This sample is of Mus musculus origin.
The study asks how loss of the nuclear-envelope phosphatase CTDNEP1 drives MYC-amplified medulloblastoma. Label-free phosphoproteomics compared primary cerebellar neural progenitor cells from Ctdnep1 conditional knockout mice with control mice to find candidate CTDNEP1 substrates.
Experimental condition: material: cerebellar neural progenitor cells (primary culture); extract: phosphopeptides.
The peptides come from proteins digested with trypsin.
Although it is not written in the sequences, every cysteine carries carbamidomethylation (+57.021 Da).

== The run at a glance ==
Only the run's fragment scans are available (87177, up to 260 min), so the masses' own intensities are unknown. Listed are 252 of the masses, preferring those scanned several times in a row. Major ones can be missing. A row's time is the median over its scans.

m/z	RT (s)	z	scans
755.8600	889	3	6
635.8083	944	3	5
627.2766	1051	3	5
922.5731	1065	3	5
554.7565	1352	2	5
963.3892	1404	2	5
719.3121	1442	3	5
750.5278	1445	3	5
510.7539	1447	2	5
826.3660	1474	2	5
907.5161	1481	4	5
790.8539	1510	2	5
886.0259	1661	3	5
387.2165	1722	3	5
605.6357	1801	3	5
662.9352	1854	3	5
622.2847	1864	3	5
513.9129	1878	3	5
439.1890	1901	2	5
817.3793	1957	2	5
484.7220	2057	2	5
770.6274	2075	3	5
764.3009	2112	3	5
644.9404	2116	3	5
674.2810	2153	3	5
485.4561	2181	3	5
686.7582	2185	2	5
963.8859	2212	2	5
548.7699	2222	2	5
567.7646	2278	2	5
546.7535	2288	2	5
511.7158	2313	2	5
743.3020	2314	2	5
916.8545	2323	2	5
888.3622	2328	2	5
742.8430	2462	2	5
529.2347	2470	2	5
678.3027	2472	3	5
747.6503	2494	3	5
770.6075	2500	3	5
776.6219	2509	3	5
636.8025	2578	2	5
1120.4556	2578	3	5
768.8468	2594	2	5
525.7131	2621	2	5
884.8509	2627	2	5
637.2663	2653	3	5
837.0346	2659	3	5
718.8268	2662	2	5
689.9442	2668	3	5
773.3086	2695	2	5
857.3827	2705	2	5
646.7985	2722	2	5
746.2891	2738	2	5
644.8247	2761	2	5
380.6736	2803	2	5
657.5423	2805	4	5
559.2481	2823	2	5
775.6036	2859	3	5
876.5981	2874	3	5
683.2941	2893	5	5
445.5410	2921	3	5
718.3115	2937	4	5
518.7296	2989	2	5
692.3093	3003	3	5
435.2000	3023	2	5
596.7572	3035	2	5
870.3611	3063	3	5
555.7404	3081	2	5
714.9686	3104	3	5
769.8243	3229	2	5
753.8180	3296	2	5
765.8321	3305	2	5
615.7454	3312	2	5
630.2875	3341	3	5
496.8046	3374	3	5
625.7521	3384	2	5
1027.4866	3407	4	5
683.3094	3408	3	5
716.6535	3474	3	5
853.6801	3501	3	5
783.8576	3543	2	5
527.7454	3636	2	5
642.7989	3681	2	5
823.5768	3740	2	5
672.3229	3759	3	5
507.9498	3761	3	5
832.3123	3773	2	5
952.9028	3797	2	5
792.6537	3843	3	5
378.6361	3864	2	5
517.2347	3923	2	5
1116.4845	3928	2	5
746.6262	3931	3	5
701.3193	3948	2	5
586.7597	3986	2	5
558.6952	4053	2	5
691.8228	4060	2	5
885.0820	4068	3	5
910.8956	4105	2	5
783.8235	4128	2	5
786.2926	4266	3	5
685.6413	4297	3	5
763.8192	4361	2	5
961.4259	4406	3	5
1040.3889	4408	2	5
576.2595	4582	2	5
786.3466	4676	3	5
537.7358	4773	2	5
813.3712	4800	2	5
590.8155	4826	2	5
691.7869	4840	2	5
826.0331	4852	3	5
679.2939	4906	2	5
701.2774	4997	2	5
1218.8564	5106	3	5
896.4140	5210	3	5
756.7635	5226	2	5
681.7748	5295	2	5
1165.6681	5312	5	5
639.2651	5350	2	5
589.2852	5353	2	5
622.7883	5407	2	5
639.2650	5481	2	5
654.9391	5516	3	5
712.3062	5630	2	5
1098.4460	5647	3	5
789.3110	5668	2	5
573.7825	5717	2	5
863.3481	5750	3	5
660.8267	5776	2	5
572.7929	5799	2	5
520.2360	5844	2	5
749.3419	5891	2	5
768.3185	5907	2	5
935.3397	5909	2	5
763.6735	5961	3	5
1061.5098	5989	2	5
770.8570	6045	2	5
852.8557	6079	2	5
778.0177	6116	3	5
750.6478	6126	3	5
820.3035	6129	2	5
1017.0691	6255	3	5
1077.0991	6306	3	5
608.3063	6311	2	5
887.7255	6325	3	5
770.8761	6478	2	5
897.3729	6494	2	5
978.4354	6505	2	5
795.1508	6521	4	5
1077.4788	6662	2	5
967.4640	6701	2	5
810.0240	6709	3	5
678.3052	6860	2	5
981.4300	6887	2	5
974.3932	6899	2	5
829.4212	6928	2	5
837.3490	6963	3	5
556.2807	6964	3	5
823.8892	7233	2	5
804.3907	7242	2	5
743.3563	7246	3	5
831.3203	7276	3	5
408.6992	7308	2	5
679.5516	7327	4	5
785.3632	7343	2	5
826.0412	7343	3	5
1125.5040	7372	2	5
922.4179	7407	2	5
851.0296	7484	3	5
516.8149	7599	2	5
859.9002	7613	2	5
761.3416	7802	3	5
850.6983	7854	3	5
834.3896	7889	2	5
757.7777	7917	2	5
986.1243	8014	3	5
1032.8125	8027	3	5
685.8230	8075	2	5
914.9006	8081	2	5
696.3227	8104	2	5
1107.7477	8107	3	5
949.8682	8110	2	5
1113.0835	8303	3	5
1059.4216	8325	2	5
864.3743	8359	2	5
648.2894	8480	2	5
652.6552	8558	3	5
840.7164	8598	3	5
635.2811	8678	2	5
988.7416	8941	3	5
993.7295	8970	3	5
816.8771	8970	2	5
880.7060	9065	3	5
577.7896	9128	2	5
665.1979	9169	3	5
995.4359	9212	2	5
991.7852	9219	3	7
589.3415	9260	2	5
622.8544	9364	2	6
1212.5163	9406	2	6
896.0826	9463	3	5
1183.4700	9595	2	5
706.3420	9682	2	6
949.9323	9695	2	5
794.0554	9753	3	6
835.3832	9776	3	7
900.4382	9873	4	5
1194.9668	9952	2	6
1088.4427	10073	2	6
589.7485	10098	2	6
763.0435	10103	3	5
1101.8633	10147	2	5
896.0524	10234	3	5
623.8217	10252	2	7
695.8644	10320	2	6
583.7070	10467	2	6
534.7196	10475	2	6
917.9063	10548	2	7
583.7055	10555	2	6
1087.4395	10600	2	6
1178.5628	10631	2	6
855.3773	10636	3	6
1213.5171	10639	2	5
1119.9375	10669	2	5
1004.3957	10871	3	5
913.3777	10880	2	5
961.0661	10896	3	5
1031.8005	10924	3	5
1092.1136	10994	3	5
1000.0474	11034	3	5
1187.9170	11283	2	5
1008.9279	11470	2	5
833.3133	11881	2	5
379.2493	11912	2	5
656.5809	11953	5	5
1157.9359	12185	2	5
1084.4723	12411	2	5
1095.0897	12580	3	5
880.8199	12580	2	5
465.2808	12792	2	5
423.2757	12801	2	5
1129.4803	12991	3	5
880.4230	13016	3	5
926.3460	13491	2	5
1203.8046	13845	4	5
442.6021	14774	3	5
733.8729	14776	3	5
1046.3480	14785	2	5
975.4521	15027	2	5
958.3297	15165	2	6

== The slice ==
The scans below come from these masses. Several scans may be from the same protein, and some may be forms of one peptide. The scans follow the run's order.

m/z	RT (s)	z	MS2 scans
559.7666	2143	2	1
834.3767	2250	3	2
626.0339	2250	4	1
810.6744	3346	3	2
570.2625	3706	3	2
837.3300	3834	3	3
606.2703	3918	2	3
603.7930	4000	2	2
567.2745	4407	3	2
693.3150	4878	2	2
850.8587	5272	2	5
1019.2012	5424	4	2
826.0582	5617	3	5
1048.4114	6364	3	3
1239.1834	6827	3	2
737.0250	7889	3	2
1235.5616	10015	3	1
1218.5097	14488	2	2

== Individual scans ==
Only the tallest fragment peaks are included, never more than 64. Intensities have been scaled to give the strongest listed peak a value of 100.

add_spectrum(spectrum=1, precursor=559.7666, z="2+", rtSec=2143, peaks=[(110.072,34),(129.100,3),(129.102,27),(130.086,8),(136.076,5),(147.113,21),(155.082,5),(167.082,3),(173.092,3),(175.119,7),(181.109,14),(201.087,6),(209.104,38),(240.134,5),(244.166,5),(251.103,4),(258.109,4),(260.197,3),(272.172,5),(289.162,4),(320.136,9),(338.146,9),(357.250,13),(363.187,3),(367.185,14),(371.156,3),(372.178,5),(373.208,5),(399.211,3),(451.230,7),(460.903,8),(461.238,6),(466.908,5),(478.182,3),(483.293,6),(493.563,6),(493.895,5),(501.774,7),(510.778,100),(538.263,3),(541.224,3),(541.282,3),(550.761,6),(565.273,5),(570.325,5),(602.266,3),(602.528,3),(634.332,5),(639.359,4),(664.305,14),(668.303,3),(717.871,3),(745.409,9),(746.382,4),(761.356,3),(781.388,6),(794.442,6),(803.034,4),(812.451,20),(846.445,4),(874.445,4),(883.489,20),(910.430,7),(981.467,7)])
What each peak is: 147.113: y1 +K, 260.197: y2 +L, 357.250: y3 +P, 668.303: y6 +SGS(+79.97), 781.388: y7 +L, 910.430: y8 +E, 981.467: y9 +A, 209.104: b2 +HA, 338.146: b3 +E, 451.230: b4 +L, 538.263: b5 +S, 129.102: y1-18, 130.086: y1-17, 483.293: y5-98, 570.325: y6-98, 812.451: y8-98, 883.489: y9-98, 320.136: b3-18, 664.305: b7-98, 761.356: b8-98, 874.445: b9-98, 181.109: a2, 510.778: p-98(2+), 550.761: p-18(2+), 173.092: int(AE-28), 201.087: int(AE), 110.072: imm(H)
Possible sequences:
1. HAELSGS(+79.97)PLK (confidence 0.99)
Source protein: Metastasis-associated protein MTA3 (Mta3, Q924K8)

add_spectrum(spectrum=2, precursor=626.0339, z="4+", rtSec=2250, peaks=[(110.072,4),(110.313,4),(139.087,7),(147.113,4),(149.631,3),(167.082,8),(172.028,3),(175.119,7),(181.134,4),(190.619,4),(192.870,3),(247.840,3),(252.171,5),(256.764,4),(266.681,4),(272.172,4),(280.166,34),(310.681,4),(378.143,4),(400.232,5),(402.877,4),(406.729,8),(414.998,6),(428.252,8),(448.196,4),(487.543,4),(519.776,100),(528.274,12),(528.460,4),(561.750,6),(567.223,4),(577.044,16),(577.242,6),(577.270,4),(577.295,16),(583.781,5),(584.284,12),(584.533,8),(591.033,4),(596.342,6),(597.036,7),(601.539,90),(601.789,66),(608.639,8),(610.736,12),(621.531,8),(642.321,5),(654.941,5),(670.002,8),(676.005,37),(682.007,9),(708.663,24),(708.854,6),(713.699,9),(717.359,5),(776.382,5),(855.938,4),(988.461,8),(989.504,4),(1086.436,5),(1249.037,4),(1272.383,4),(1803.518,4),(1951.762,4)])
What each peak is: 175.119: y1 +R, 400.232: y3 +PQ, 406.729: y6(2+) +QQR, 519.776: y8(2+) +PE, 577.295: y9(2+) +D, 708.663: y17(3+), 584.284: y19(4+) +PI, 378.143: b3 +S(+79.97)PI, 708.854: y12-98(2+), 167.082: b2-98, 280.166: b3-98, 601.539: p-98(4+), 621.531: p-18(4+), 110.072: imm(H), 584.533: y19(4+)+i, 601.789: p-98(4+)+i
Possible sequences:
1. S(+79.97)PITTNHRPS(+79.97)PDPEQQRPQR (confidence 0.85)
Source protein: Transcription factor ETV6 (Etv6, P97360)

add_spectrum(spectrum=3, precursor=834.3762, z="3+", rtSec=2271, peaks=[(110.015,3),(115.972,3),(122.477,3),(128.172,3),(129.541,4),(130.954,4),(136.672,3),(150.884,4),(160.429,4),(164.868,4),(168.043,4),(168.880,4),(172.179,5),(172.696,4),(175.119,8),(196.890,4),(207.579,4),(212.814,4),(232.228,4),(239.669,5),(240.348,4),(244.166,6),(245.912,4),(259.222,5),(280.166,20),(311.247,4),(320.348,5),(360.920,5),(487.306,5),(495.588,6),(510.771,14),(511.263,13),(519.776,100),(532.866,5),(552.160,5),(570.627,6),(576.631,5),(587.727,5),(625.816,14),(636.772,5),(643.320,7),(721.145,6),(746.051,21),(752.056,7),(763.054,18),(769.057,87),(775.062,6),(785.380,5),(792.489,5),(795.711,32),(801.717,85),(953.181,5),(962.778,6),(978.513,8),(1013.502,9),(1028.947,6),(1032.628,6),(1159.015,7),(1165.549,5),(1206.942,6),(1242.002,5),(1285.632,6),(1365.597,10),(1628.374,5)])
What each peak is: 175.119: y1 +R, 519.776: y8(2+), 625.816: y10(2+) +PD, 510.771: y8-18(2+), 511.263: y8-17(2+), 1013.502: y17-98(2+), 280.166: b3-98, 1365.597: b12-98, 801.717: p-98(3+)
Possible sequences:
1. S(+79.97)PITTNHRPS(+79.97)PDPEQQRPQR (confidence 0.50)
2. S(+79.97)PITT(+79.97)NHRPSPDPEQQRPQR (confidence 0.05)
Source protein: Transcription factor ETV6 (Etv6, P97360), if the peptide is right

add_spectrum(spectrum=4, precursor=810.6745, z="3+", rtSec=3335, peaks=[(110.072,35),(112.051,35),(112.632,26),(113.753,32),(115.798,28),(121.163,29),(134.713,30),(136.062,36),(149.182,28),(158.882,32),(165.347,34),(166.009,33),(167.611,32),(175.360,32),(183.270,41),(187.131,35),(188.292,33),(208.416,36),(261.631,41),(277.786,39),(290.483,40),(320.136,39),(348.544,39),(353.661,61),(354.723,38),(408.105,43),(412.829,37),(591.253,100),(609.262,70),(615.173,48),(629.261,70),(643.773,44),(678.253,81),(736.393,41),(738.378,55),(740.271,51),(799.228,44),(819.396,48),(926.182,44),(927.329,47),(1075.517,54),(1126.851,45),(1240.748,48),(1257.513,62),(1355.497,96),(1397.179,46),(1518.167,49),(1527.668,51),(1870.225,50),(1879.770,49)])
What each peak is: 1355.497: y12, 678.253: y12(2+), 609.262: b6, 353.661: b7(2+) +P, 819.396: b8 +L, 1075.517: b11 +AGQ, 1257.513: y12-98, 629.261: y12-98(2+), 320.136: b3-18, 591.253: b6-18, 110.072: imm(H)
Possible sequences:
1. HEAPSSPLAGQPCGDDQNAS(+79.97)PSK (confidence 0.50)
2. HEAPSSPLAGQPCGDDQNASPS(+79.97)K (confidence 0.10)
Source protein: a variant or close relative of Nuclear receptor corepressor 1 (Ncor1, Q60974), if the peptide is right

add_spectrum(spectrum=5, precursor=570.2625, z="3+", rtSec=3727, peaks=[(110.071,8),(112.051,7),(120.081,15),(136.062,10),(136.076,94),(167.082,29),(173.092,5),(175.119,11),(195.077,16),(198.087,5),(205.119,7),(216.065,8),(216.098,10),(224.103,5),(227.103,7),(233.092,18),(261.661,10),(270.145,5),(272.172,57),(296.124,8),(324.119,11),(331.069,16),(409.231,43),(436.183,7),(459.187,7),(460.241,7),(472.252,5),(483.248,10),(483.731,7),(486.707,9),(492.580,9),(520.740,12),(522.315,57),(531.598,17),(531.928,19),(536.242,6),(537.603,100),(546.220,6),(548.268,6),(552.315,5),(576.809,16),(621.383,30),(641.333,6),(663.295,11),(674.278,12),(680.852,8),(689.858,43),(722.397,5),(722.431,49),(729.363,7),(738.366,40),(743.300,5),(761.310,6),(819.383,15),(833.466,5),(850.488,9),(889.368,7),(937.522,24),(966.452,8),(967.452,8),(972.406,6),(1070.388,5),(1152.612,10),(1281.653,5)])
What each peak is: 175.119: y1 +R, 272.172: y2 +P, 409.231: y3 +H, 205.119: y3(2+), 522.315: y4 +L, 261.661: y4(2+), 621.383: y5 +V, 722.431: y6 +T, 850.488: y7 +Q, 937.522: y8 +S, 1152.612: y10 +SQ, 576.809: y10(2+), 1281.653: y11 +E, 641.333: y11(2+), 689.858: y12(2+) +P, 460.241: y12(3+), 331.069: b2 +YS(+79.97), 833.466: y7-17, 680.852: y12-18(2+), 233.092: b2-98, 459.187: b4-98, 546.220: b5-98, 674.278: b6-98, 761.310: b7-98, 889.368: b8-98, 1070.388: b9-18, 537.603: p-98(3+), 198.087: int(SQ-18), 216.098: int(SQ), 227.103: int(PE), 110.071: imm(H), 136.076: imm(Y)
Possible sequences:
1. YS(+79.97)PESQSQTVLHPR (confidence 0.99)
Source protein: Nuclear receptor corepressor 1 (Ncor1, Q60974)

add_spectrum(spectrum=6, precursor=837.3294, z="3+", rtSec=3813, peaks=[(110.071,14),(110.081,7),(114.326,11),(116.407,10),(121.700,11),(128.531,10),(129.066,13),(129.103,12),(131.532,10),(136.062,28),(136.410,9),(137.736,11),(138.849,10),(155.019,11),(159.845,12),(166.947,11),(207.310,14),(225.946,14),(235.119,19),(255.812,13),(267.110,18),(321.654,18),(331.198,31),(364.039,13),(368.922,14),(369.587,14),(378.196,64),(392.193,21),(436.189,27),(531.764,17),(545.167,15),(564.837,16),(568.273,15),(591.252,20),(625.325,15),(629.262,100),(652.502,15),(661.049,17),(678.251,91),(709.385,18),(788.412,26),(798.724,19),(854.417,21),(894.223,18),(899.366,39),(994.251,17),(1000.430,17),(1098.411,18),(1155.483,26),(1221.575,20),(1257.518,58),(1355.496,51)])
What each peak is: 331.198: y3 +PSK, 1098.411: y10, 1355.496: y12 +PC, 678.251: y12(2+), 267.110: b2 +HE, 899.366: b8, 1155.483: b11 +AGQ, 129.103: y1-18, 1000.430: y10-98, 1257.518: y12-98, 629.262: y12-98(2+), 591.252: b6-98, 129.066: int(AG), 545.167: int(PCGDD), 110.071: imm(H)
Possible sequences:
1. HEAPSS(+79.97)PLAGQPCGDDQNAS(+79.97)PSK (confidence 0.65)
2. HEAPS(+79.97)SPLAGQPCGDDQNAS(+79.97)PSK (confidence 0.20)
Source protein: a variant or close relative of Nuclear receptor corepressor 1 (Ncor1, Q60974)

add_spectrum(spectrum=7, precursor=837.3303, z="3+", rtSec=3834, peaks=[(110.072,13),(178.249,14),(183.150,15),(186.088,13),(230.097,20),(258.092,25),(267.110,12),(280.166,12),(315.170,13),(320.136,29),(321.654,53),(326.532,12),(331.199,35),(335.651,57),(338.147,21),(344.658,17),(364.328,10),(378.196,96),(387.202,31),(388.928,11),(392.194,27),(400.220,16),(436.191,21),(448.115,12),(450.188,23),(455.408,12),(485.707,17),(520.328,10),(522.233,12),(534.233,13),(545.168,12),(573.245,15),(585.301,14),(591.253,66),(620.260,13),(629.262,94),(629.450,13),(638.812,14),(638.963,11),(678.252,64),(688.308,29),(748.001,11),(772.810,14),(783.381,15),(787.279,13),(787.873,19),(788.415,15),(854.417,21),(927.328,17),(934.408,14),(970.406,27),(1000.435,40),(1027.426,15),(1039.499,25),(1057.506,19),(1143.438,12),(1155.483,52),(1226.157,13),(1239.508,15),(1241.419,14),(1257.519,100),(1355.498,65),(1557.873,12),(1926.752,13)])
What each peak is: 331.199: y3 +PSK, 1355.498: y12, 678.252: y12(2+), 267.110: b2 +HE, 338.147: b3 +A, 522.233: b5 +PS, 450.188: b8(2+) +S(+79.97)PL, 970.406: b9 +A, 485.707: b9(2+), 1027.426: b10 +G, 1155.483: b11 +Q, 400.220: y4-98, 585.301: y6-98, 1000.435: y10-98, 1241.419: y11-17, 1257.519: y12-98, 629.262: y12-98(2+), 320.136: b3-18, 591.253: b6-98, 688.308: b7-98, 344.658: b7-98(2+), 1057.506: b11-98, 186.088: int(GQ), 230.097: int(PC-28), 258.092: int(PC), 448.115: int(CGDD), 545.168: int(PCGDD), 110.072: imm(H)
Possible sequences:
1. HEAPSS(+79.97)PLAGQPCGDDQNAS(+79.97)PSK (confidence 0.98)
Source protein: a variant or close relative of Nuclear receptor corepressor 1 (Ncor1, Q60974)

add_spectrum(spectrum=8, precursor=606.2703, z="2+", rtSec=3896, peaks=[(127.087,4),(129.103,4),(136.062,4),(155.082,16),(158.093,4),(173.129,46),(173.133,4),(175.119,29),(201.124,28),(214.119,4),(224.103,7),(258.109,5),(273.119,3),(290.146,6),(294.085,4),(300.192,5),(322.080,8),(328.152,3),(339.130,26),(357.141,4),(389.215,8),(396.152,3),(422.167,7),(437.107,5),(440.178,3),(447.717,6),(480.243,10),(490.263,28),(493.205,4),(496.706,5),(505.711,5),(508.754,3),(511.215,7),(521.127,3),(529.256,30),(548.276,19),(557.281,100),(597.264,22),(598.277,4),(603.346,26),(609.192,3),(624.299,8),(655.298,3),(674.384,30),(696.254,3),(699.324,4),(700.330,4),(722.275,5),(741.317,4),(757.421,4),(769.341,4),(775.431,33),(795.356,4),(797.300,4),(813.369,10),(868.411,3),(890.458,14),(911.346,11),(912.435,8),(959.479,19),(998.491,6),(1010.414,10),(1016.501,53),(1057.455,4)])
What each peak is: 175.119: y1 +R, 290.146: y2 +D, 389.215: y3 +V, 490.263: y4 +T, 603.346: y5 +L, 674.384: y6 +A, 775.431: y7 +T, 890.458: y8 +D, 1057.455: y9 +S(+79.97), 155.082: b2 +PG, 322.080: b3 +S(+79.97), 437.107: b4 +D, 609.192: b6 +TA, 722.275: b7 +L, 158.093: y1-17, 273.119: y2-17, 757.421: y7-18, 959.479: y9-98, 480.243: y9-98(2+), 1016.501: y10-98, 508.754: y10-98(2+), 224.103: b3-98, 339.130: b4-98, 440.178: b5-98, 511.215: b6-98, 624.299: b7-98, 127.087: a2, 294.085: a3, 557.281: p-98(2+), 597.264: p-18(2+), 173.129: int(TV-28), 201.124: int(TV)
Possible sequences:
1. PGS(+79.97)DTALTVDR (confidence 0.99)
Source protein: Transmembrane and coiled-coil domain protein 3 (Tmcc3, Q8R310)

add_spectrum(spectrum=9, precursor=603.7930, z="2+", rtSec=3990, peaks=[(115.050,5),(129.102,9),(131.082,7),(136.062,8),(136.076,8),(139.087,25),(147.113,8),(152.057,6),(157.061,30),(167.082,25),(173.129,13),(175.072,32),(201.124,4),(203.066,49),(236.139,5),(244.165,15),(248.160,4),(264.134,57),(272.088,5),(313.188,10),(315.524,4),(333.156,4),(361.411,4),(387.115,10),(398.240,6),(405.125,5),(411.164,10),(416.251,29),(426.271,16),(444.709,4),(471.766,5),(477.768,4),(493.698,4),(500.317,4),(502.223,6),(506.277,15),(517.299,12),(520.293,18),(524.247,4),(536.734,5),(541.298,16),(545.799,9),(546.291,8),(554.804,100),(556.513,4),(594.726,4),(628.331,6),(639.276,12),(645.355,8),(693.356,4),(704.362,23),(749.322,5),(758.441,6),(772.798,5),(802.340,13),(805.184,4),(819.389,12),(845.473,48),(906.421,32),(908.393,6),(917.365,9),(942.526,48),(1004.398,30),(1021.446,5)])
What each peak is: 147.113: y1 +K, 248.160: y2 +T, 416.251: y4 +PA, 517.299: y5 +T, 645.355: y6 +Q, 758.441: y7 +L, 845.473: y8 +S, 942.526: y9 +P, 471.766: y9(2+), 520.293: y10(2+) +P, 129.102: y1-18, 398.240: y4-18, 628.331: y6-17, 167.082: b2-98, 264.134: b3-98, 693.356: b7-98, 554.804: p-98(2+), 173.129: int(SL-28), 201.124: int(SL)
Possible sequences:
1. S(+79.97)PPSLQTPATK (confidence 0.99)
Source protein: Metastasis-associated protein MTA3 (Mta3, Q924K8)

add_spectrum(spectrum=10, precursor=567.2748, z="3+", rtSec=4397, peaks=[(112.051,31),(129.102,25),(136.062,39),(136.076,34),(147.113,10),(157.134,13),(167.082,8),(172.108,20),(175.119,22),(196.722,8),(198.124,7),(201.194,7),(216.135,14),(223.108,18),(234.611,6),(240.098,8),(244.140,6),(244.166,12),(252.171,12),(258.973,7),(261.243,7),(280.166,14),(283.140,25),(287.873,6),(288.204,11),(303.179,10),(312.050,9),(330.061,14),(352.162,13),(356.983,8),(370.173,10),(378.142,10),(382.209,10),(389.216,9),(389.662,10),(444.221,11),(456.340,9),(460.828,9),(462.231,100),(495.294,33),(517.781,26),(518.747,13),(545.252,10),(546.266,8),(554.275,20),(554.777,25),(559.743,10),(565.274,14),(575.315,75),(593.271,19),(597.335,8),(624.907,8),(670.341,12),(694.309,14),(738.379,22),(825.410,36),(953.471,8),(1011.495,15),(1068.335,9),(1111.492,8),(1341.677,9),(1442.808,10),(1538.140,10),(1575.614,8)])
What each peak is: 175.119: y1 +R, 462.231: y4 +GTE, 575.315: y5 +L, 738.379: y6 +Y, 825.410: y7 +S, 953.471: y8 +Q, 554.275: y10(2+) +PG, 216.135: b2 +SK, 593.271: b5 +S(+79.97)PI, 444.221: y4-18, 223.108: y4-17(2+), 198.124: b2-18, 382.209: b4-98, 495.294: b5-98, 389.216: b8-98(2+), 565.274: a5, 283.140: int(PGQ), 370.173: int(PGQS), 378.142: int(S(+79.97)PI), 136.076: imm(Y), 554.777: y10(2+)+i
Possible sequences:
1. SKS(+79.97)PIPGQSYLGTER (confidence 0.95)
2. S(+79.97)KSPIPGQSYLGTER (confidence 0.05)
Source protein: Nuclear receptor corepressor 1 (Ncor1, Q60974)

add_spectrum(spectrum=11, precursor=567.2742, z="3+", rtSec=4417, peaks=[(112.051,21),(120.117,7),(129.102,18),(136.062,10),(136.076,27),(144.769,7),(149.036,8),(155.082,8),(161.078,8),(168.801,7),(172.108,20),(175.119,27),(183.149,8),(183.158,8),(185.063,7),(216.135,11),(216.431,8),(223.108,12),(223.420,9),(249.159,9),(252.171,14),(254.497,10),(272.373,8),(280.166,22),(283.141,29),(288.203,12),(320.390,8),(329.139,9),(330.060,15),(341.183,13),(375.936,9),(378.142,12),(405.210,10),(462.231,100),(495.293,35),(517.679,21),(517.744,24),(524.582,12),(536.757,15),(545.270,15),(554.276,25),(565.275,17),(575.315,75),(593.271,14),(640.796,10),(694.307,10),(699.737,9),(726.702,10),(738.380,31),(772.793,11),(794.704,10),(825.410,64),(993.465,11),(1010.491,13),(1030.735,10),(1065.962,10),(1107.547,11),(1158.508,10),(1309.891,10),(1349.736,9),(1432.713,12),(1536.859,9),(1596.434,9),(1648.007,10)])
Same precursor as scan 10 and at about the same time. The peaks in common include that scan's b2, b5, y1, y4, y5, y6, y7 and y10(2+).
What each peak is: 175.119: y1 +R, 405.210: y3 +TE, 462.231: y4 +G, 575.315: y5 +L, 738.380: y6 +Y, 825.410: y7 +S, 1010.491: y9 +GQ, 1107.547: y10 +P, 554.276: y10(2+), 216.135: b2 +SK, 593.271: b5 +S(+79.97)PI, 223.108: y4-17(2+), 993.465: y9-17, 545.270: y10-18(2+), 495.293: b5-98, 565.275: a5, 155.082: int(PG), 283.141: int(PGQ), 378.142: int(S(+79.97)PI), 136.076: imm(Y)
Possible sequences:
1. SKS(+79.97)PIPGQSYLGTER (confidence 0.95)
Source protein: Nuclear receptor corepressor 1 (Ncor1, Q60974)

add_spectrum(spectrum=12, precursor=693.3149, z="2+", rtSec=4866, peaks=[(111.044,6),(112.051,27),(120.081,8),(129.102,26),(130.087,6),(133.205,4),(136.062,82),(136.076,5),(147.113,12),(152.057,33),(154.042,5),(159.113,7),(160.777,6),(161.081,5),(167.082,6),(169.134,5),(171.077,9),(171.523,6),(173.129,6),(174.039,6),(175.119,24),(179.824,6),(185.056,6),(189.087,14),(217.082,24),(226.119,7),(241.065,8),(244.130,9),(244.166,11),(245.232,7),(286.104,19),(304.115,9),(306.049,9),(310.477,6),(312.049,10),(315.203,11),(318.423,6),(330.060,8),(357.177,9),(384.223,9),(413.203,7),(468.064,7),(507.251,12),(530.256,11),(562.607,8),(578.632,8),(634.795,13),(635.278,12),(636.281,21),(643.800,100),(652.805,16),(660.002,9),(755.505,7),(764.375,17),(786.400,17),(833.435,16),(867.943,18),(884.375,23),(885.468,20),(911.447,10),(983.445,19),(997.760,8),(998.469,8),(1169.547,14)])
What each peak is: 147.113: y1 +K, 315.203: y3 +PA, 884.375: y8, 983.445: y9 +V, 1169.547: y11 +SV, 217.082: b2 +SE, 304.115: b3 +S, 129.102: y1-18, 130.087: y1-17, 384.223: y4-98, 786.400: y8-98, 885.468: y9-98, 286.104: b3-18, 189.087: a2
Possible sequences:
1. SESVVSSLDS(+79.97)PAK (confidence 0.90)
Source protein: Citron Rho-interacting kinase (Cit, P49025)

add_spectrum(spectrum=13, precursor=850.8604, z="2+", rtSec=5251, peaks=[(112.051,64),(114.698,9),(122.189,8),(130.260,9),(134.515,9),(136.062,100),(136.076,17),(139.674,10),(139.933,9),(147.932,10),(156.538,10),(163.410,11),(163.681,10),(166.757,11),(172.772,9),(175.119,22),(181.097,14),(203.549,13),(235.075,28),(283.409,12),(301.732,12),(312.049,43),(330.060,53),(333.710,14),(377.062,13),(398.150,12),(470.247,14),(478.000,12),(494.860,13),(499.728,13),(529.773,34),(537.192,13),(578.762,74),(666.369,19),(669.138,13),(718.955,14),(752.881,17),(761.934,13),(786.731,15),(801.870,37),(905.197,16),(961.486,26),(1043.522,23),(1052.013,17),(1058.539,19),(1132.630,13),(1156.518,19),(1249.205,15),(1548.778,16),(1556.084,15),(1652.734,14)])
What each peak is: 175.119: y1 +R, 470.247: y4 +ASH, 666.369: y6 +PV, 1156.518: y10, 578.762: y10(2+), 961.486: y9-98, 1058.539: y10-98, 529.773: y10-98(2+), 801.870: p-98(2+), 136.076: imm(Y)
Possible sequences:
1. ISYT(+79.97)PPES(+79.97)PVASHR (confidence 0.50)
2. IS(+79.97)YTPPES(+79.97)PVASHR (confidence 0.35)
Source protein: Transcription factor ETV6 (Etv6, P97360)

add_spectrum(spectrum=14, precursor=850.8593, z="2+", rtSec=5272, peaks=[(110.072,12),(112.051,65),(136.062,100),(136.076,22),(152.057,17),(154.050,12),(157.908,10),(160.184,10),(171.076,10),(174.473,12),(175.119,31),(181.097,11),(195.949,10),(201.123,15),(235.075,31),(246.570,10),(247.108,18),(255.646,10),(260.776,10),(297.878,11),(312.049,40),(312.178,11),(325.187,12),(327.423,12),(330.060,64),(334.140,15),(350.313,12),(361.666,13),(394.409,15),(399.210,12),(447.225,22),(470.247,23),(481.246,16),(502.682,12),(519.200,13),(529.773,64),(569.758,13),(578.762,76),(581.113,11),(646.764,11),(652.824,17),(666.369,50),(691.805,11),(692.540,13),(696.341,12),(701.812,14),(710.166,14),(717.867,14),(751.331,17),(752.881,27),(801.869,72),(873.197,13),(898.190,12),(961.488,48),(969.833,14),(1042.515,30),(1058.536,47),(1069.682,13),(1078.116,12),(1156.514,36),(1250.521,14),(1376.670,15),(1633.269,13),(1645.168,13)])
What each peak is: 175.119: y1 +R, 312.178: y2 +H, 399.210: y3 +S, 470.247: y4 +A, 666.369: y6 +PV, 1156.514: y10, 578.762: y10(2+), 201.123: b2 +IS, 961.488: y9-98, 481.246: y9-98(2+), 1058.536: y10-98, 529.773: y10-98(2+), 569.758: y10-18(2+), 701.812: y12-98(2+), 447.225: b4-98, 801.869: p-98(2+), 110.072: imm(H), 136.076: imm(Y)
Possible sequences:
1. ISYT(+79.97)PPES(+79.97)PVASHR (confidence 0.99)
Source protein: Transcription factor ETV6 (Etv6, P97360)

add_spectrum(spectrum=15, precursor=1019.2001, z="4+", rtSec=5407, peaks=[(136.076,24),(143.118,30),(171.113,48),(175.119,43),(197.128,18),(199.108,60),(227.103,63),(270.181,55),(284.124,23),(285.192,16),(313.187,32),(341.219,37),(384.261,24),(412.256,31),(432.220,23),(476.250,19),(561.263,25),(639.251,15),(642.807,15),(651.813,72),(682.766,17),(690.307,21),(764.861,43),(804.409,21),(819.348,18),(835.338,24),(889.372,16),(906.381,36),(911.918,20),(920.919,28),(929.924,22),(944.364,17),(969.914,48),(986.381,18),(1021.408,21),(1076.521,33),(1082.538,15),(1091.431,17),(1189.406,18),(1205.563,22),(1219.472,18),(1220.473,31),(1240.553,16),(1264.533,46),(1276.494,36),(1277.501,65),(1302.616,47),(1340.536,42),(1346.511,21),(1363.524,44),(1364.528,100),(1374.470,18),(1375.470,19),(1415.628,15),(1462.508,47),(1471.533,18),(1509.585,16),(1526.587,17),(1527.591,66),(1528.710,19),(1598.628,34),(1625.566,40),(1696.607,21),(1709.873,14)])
What each peak is: 804.409: y7, 1076.521: y10 +GSQ, 1205.563: y11 +E, 1302.616: y12 +P, 651.813: y12(2+), 1528.710: y14 +PE, 764.861: y14(2+), 1240.553: y36(3+), 284.124: b3 +GPE, 1340.536: b14, 642.807: y12-18(2+), 1264.533: b26-18(2+)
Possible sequences:
1. GPEASTQGSHGDTDPGLTGSKDS(+79.97)PSVPEPEGSQSNDELVK (confidence 0.30)
2. GPEASTQGSHGDTDPGLTGS(+79.97)KDSPSVPEPEGSQSNDELVK (confidence 0.10)
3. GPEASTQGSHGDTDPGLT(+79.97)GSKDSPSVPEPEGSQSNDELVK (confidence 0.05)
4. GPEASTQGSHGDTDPGLTGSKDSPS(+79.97)VPEPEGSQSNDELVK (confidence 0.05)
Source protein: Condensin complex subunit 1 (Ncapd2, A0A0R4J0H7), if the peptide is right

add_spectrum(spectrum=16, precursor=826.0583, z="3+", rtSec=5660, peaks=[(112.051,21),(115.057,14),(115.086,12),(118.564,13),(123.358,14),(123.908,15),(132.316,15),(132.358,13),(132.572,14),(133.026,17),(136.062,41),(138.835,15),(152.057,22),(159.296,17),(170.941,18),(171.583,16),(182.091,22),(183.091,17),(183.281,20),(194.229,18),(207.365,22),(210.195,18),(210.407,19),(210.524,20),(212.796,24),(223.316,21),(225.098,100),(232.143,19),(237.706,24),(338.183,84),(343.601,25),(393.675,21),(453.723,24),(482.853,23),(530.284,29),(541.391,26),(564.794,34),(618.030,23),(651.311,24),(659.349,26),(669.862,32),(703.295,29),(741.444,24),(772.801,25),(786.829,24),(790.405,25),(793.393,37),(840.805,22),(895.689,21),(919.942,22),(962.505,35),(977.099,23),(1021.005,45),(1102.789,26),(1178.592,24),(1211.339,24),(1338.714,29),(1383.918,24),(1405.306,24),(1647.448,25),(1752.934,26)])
What each peak is: 962.505: y9, 530.284: y10(2+) +P, 225.098: b2 +SH, 338.183: b3 +I, 651.311: b6 +PSE, 564.794: y11-98(2+), 1338.714: y13-98, 669.862: y13-98(2+), 1021.005: y19-98(2+), 793.393: p-98(3+), 703.295: int(PSEPYE)
Possible sequences:
1. SHIPSEPYEPIS(+79.97)PPQGPAVHEK (confidence 0.90)
Source protein: Nuclear receptor corepressor 1 (Ncor1, Q60974)

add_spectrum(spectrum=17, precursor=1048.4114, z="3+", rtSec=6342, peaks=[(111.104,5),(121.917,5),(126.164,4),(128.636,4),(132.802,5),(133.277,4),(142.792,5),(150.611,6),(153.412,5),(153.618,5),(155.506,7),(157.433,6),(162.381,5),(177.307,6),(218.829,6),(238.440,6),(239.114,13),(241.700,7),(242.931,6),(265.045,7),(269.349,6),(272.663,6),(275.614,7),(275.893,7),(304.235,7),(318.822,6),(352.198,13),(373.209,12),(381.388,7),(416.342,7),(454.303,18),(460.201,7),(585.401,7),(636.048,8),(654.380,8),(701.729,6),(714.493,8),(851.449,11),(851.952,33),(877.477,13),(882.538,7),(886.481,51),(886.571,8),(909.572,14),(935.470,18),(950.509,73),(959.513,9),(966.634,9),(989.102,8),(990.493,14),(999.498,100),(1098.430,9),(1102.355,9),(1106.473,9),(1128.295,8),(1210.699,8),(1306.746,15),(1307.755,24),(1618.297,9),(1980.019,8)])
What each peak is: none
Possible sequences: unidentified

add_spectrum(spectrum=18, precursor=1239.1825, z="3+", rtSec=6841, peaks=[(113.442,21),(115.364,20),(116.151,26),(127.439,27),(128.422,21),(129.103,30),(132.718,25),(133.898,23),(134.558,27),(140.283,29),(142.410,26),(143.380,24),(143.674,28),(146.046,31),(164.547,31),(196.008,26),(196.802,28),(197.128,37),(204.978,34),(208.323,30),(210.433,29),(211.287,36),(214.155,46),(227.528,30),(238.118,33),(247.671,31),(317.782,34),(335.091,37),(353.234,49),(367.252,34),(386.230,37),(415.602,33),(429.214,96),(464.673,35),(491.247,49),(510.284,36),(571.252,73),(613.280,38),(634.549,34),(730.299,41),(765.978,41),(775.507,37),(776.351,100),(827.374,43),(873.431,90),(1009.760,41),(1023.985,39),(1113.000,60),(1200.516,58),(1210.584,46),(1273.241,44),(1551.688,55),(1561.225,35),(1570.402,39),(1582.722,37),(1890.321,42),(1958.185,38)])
What each peak is: 491.247: y4, 873.431: y8, 1551.688: y14, 776.351: y14(2+), 1113.000: y20(2+), 129.103: y1-18, 214.155: a2
Possible sequences:
1. QISY(+79.97)NCSDLDQSNVTEETPEGEEHPVADTENK (confidence 0.35)
2. QIS(+79.97)YNCSDLDQSNVTEETPEGEEHPVADTENK (confidence 0.10)
3. QISYNCS(+79.97)DLDQSNVTEETPEGEEHPVADTENK (confidence 0.05)
Source protein: SERPINE1 mRNA-binding protein 1 (Serbp1, Q9CY58), if the peptide is right

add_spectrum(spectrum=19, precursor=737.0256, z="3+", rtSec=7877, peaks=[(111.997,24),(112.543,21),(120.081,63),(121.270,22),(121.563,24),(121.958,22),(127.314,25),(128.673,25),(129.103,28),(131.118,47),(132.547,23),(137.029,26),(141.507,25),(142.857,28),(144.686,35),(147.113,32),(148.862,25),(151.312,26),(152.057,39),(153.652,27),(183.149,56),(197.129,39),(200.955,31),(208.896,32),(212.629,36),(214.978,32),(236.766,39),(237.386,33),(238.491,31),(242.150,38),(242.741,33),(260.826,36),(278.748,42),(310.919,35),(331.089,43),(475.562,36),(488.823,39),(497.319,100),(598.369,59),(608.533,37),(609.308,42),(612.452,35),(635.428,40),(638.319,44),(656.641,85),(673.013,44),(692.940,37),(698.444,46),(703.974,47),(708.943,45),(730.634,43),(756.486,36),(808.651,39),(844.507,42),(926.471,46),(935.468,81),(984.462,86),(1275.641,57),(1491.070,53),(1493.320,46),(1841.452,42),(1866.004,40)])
What each peak is: 497.319: y4, 598.369: y5 +T, 844.507: y7 +FV, 1275.641: y11, 638.319: y11(2+), 984.462: y17(2+), 656.641: y17(3+), 242.150: b2 +LQ, 935.468: y17-98(2+), 120.081: imm(F)
Possible sequences:
1. LQPLTS(+79.97)VDSDNDFVTPKPR (confidence 0.60)
2. LQPLT(+79.97)SVDSDNDFVTPKPR (confidence 0.30)
Source protein: Condensin complex subunit 1 (Ncapd2, A0A0R4J0H7)

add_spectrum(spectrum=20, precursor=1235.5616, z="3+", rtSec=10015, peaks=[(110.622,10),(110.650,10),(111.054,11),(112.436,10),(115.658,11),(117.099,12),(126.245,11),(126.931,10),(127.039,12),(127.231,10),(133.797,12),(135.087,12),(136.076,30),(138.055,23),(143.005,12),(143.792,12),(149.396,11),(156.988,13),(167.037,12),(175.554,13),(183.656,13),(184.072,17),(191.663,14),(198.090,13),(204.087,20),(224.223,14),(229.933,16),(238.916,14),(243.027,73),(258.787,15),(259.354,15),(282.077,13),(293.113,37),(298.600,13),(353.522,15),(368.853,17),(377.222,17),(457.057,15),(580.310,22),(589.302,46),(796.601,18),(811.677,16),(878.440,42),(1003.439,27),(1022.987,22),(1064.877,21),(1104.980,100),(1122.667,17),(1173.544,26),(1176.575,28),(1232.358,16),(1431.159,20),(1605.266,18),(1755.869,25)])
What each peak is: 377.222: y3 +MVK, 589.302: y5 +PD, 1176.575: y10, 1755.869: y15, 878.440: y15(2+), 1173.544: y21(2+), 293.113: b2 +YE, 580.310: int(PPQEK), 136.076: imm(Y)
Possible sequences:
1. YETASDAIEVIS(+79.97)PASS(+79.97)PAPPQEKPQAYQPDMVK (confidence 0.25)
2. YETAS(+79.97)DAIEVISPASS(+79.97)PAPPQEKPQAYQPDMVK (confidence 0.15)
3. YETASDAIEVIS(+79.97)PAS(+79.97)SPAPPQEKPQAYQPDMVK (confidence 0.05)
4. YET(+79.97)ASDAIEVISPASS(+79.97)PAPPQEKPQAYQPDMVK (confidence 0.05)
Source protein: Nuclear receptor corepressor 1 (Ncor1, Q60974), if the peptide is right

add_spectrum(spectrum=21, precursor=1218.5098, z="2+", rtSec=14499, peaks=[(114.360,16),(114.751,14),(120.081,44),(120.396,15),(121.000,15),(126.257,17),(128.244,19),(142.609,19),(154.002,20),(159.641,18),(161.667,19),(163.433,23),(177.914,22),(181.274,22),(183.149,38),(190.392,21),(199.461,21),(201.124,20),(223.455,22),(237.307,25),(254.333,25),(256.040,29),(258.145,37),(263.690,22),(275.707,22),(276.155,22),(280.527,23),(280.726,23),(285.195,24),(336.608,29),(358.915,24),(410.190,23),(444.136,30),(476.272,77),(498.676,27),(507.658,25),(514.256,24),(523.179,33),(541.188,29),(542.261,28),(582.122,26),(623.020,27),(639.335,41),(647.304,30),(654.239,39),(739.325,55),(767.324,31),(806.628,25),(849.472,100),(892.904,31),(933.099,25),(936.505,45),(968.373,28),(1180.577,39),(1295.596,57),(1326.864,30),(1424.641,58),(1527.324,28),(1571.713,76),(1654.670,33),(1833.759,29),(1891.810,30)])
What each peak is: 276.155: y2 +EK, 476.272: y4 +SL, 639.335: y5 +Y, 849.472: y7 +PL, 936.505: y8 +S, 1180.577: y10 +DE, 1295.596: y11 +D, 1424.641: y12 +E, 1571.713: y13 +F, 258.145: y2-18, 654.239: b7-98, 767.324: b8-98, 120.081: imm(F)
Possible sequences:
1. (+42.01)-ASGDDS(+79.97)PIFEDDESPLYSLEK (confidence 0.95)
Source protein: Fas apoptotic inhibitory molecule 1 (Faim, D3Z3C1)

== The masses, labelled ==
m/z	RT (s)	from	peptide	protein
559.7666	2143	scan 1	HAELSGS(+79.97)PLK	Mta3
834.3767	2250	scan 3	S(+79.97)PITTNHRPS(+79.97)PDPEQQRPQR (uncertain)	Etv6, if the peptide is right
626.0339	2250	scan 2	S(+79.97)PITTNHRPS(+79.97)PDPEQQRPQR	Etv6
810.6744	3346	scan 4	HEAPSSPLAGQPCGDDQNAS(+79.97)PSK (only a guess)	a variant or close relative of Ncor1, if the peptide is right
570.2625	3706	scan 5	YS(+79.97)PESQSQTVLHPR	Ncor1
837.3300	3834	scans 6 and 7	HEAPSS(+79.97)PLAGQPCGDDQNAS(+79.97)PSK	a variant or close relative of Ncor1
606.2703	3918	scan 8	PGS(+79.97)DTALTVDR	Tmcc3
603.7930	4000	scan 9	S(+79.97)PPSLQTPATK	Mta3
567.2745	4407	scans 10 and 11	SKS(+79.97)PIPGQSYLGTER	Ncor1
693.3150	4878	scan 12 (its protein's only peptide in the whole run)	SESVVSSLDS(+79.97)PAK	Cit (rests on one peptide)
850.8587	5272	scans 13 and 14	ISYT(+79.97)PPES(+79.97)PVASHR	Etv6
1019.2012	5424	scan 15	GPEASTQGSHGDTDPGLTGSKDS(+79.97)PSVPEPEGSQSNDELVK (only a guess)	Ncapd2, if the peptide is right
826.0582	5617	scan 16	SHIPSEPYEPIS(+79.97)PPQGPAVHEK	Ncor1
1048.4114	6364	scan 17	unknown	-
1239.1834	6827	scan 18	QISY(+79.97)NCSDLDQSNVTEETPEGEEHPVADTENK (only a guess)	Serbp1, if the peptide is right
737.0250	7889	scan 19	LQPLTS(+79.97)VDSDNDFVTPKPR (site uncertain)	Ncapd2
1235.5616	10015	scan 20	YETASDAIEVIS(+79.97)PASS(+79.97)PAPPQEKPQAYQPDMVK (only a guess)	Ncor1, if the peptide is right
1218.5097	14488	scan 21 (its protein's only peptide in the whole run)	(+42.01)-ASGDDS(+79.97)PIFEDDESPLYSLEK	Faim (rests on one peptide)

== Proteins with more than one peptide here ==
- Scans 1 and 9: 2 peptides of Metastasis-associated protein MTA3 (Mta3, Q924K8). These scans cover residues 510-519 and 547-557 of its 591 residues.
- Scans 2, 13 and 14: 2 peptides of Transcription factor ETV6 (Etv6, P97360). These scans cover residues 15-28 and 185-204 of its 485 residues. Scan 3 may belong here too.
- Scans 5, 6, 7, 10, 11 and 16: 4 peptides of Nuclear receptor corepressor 1 (Ncor1, Q60974) or of its close relatives. Scans 4 and 20 may belong here too.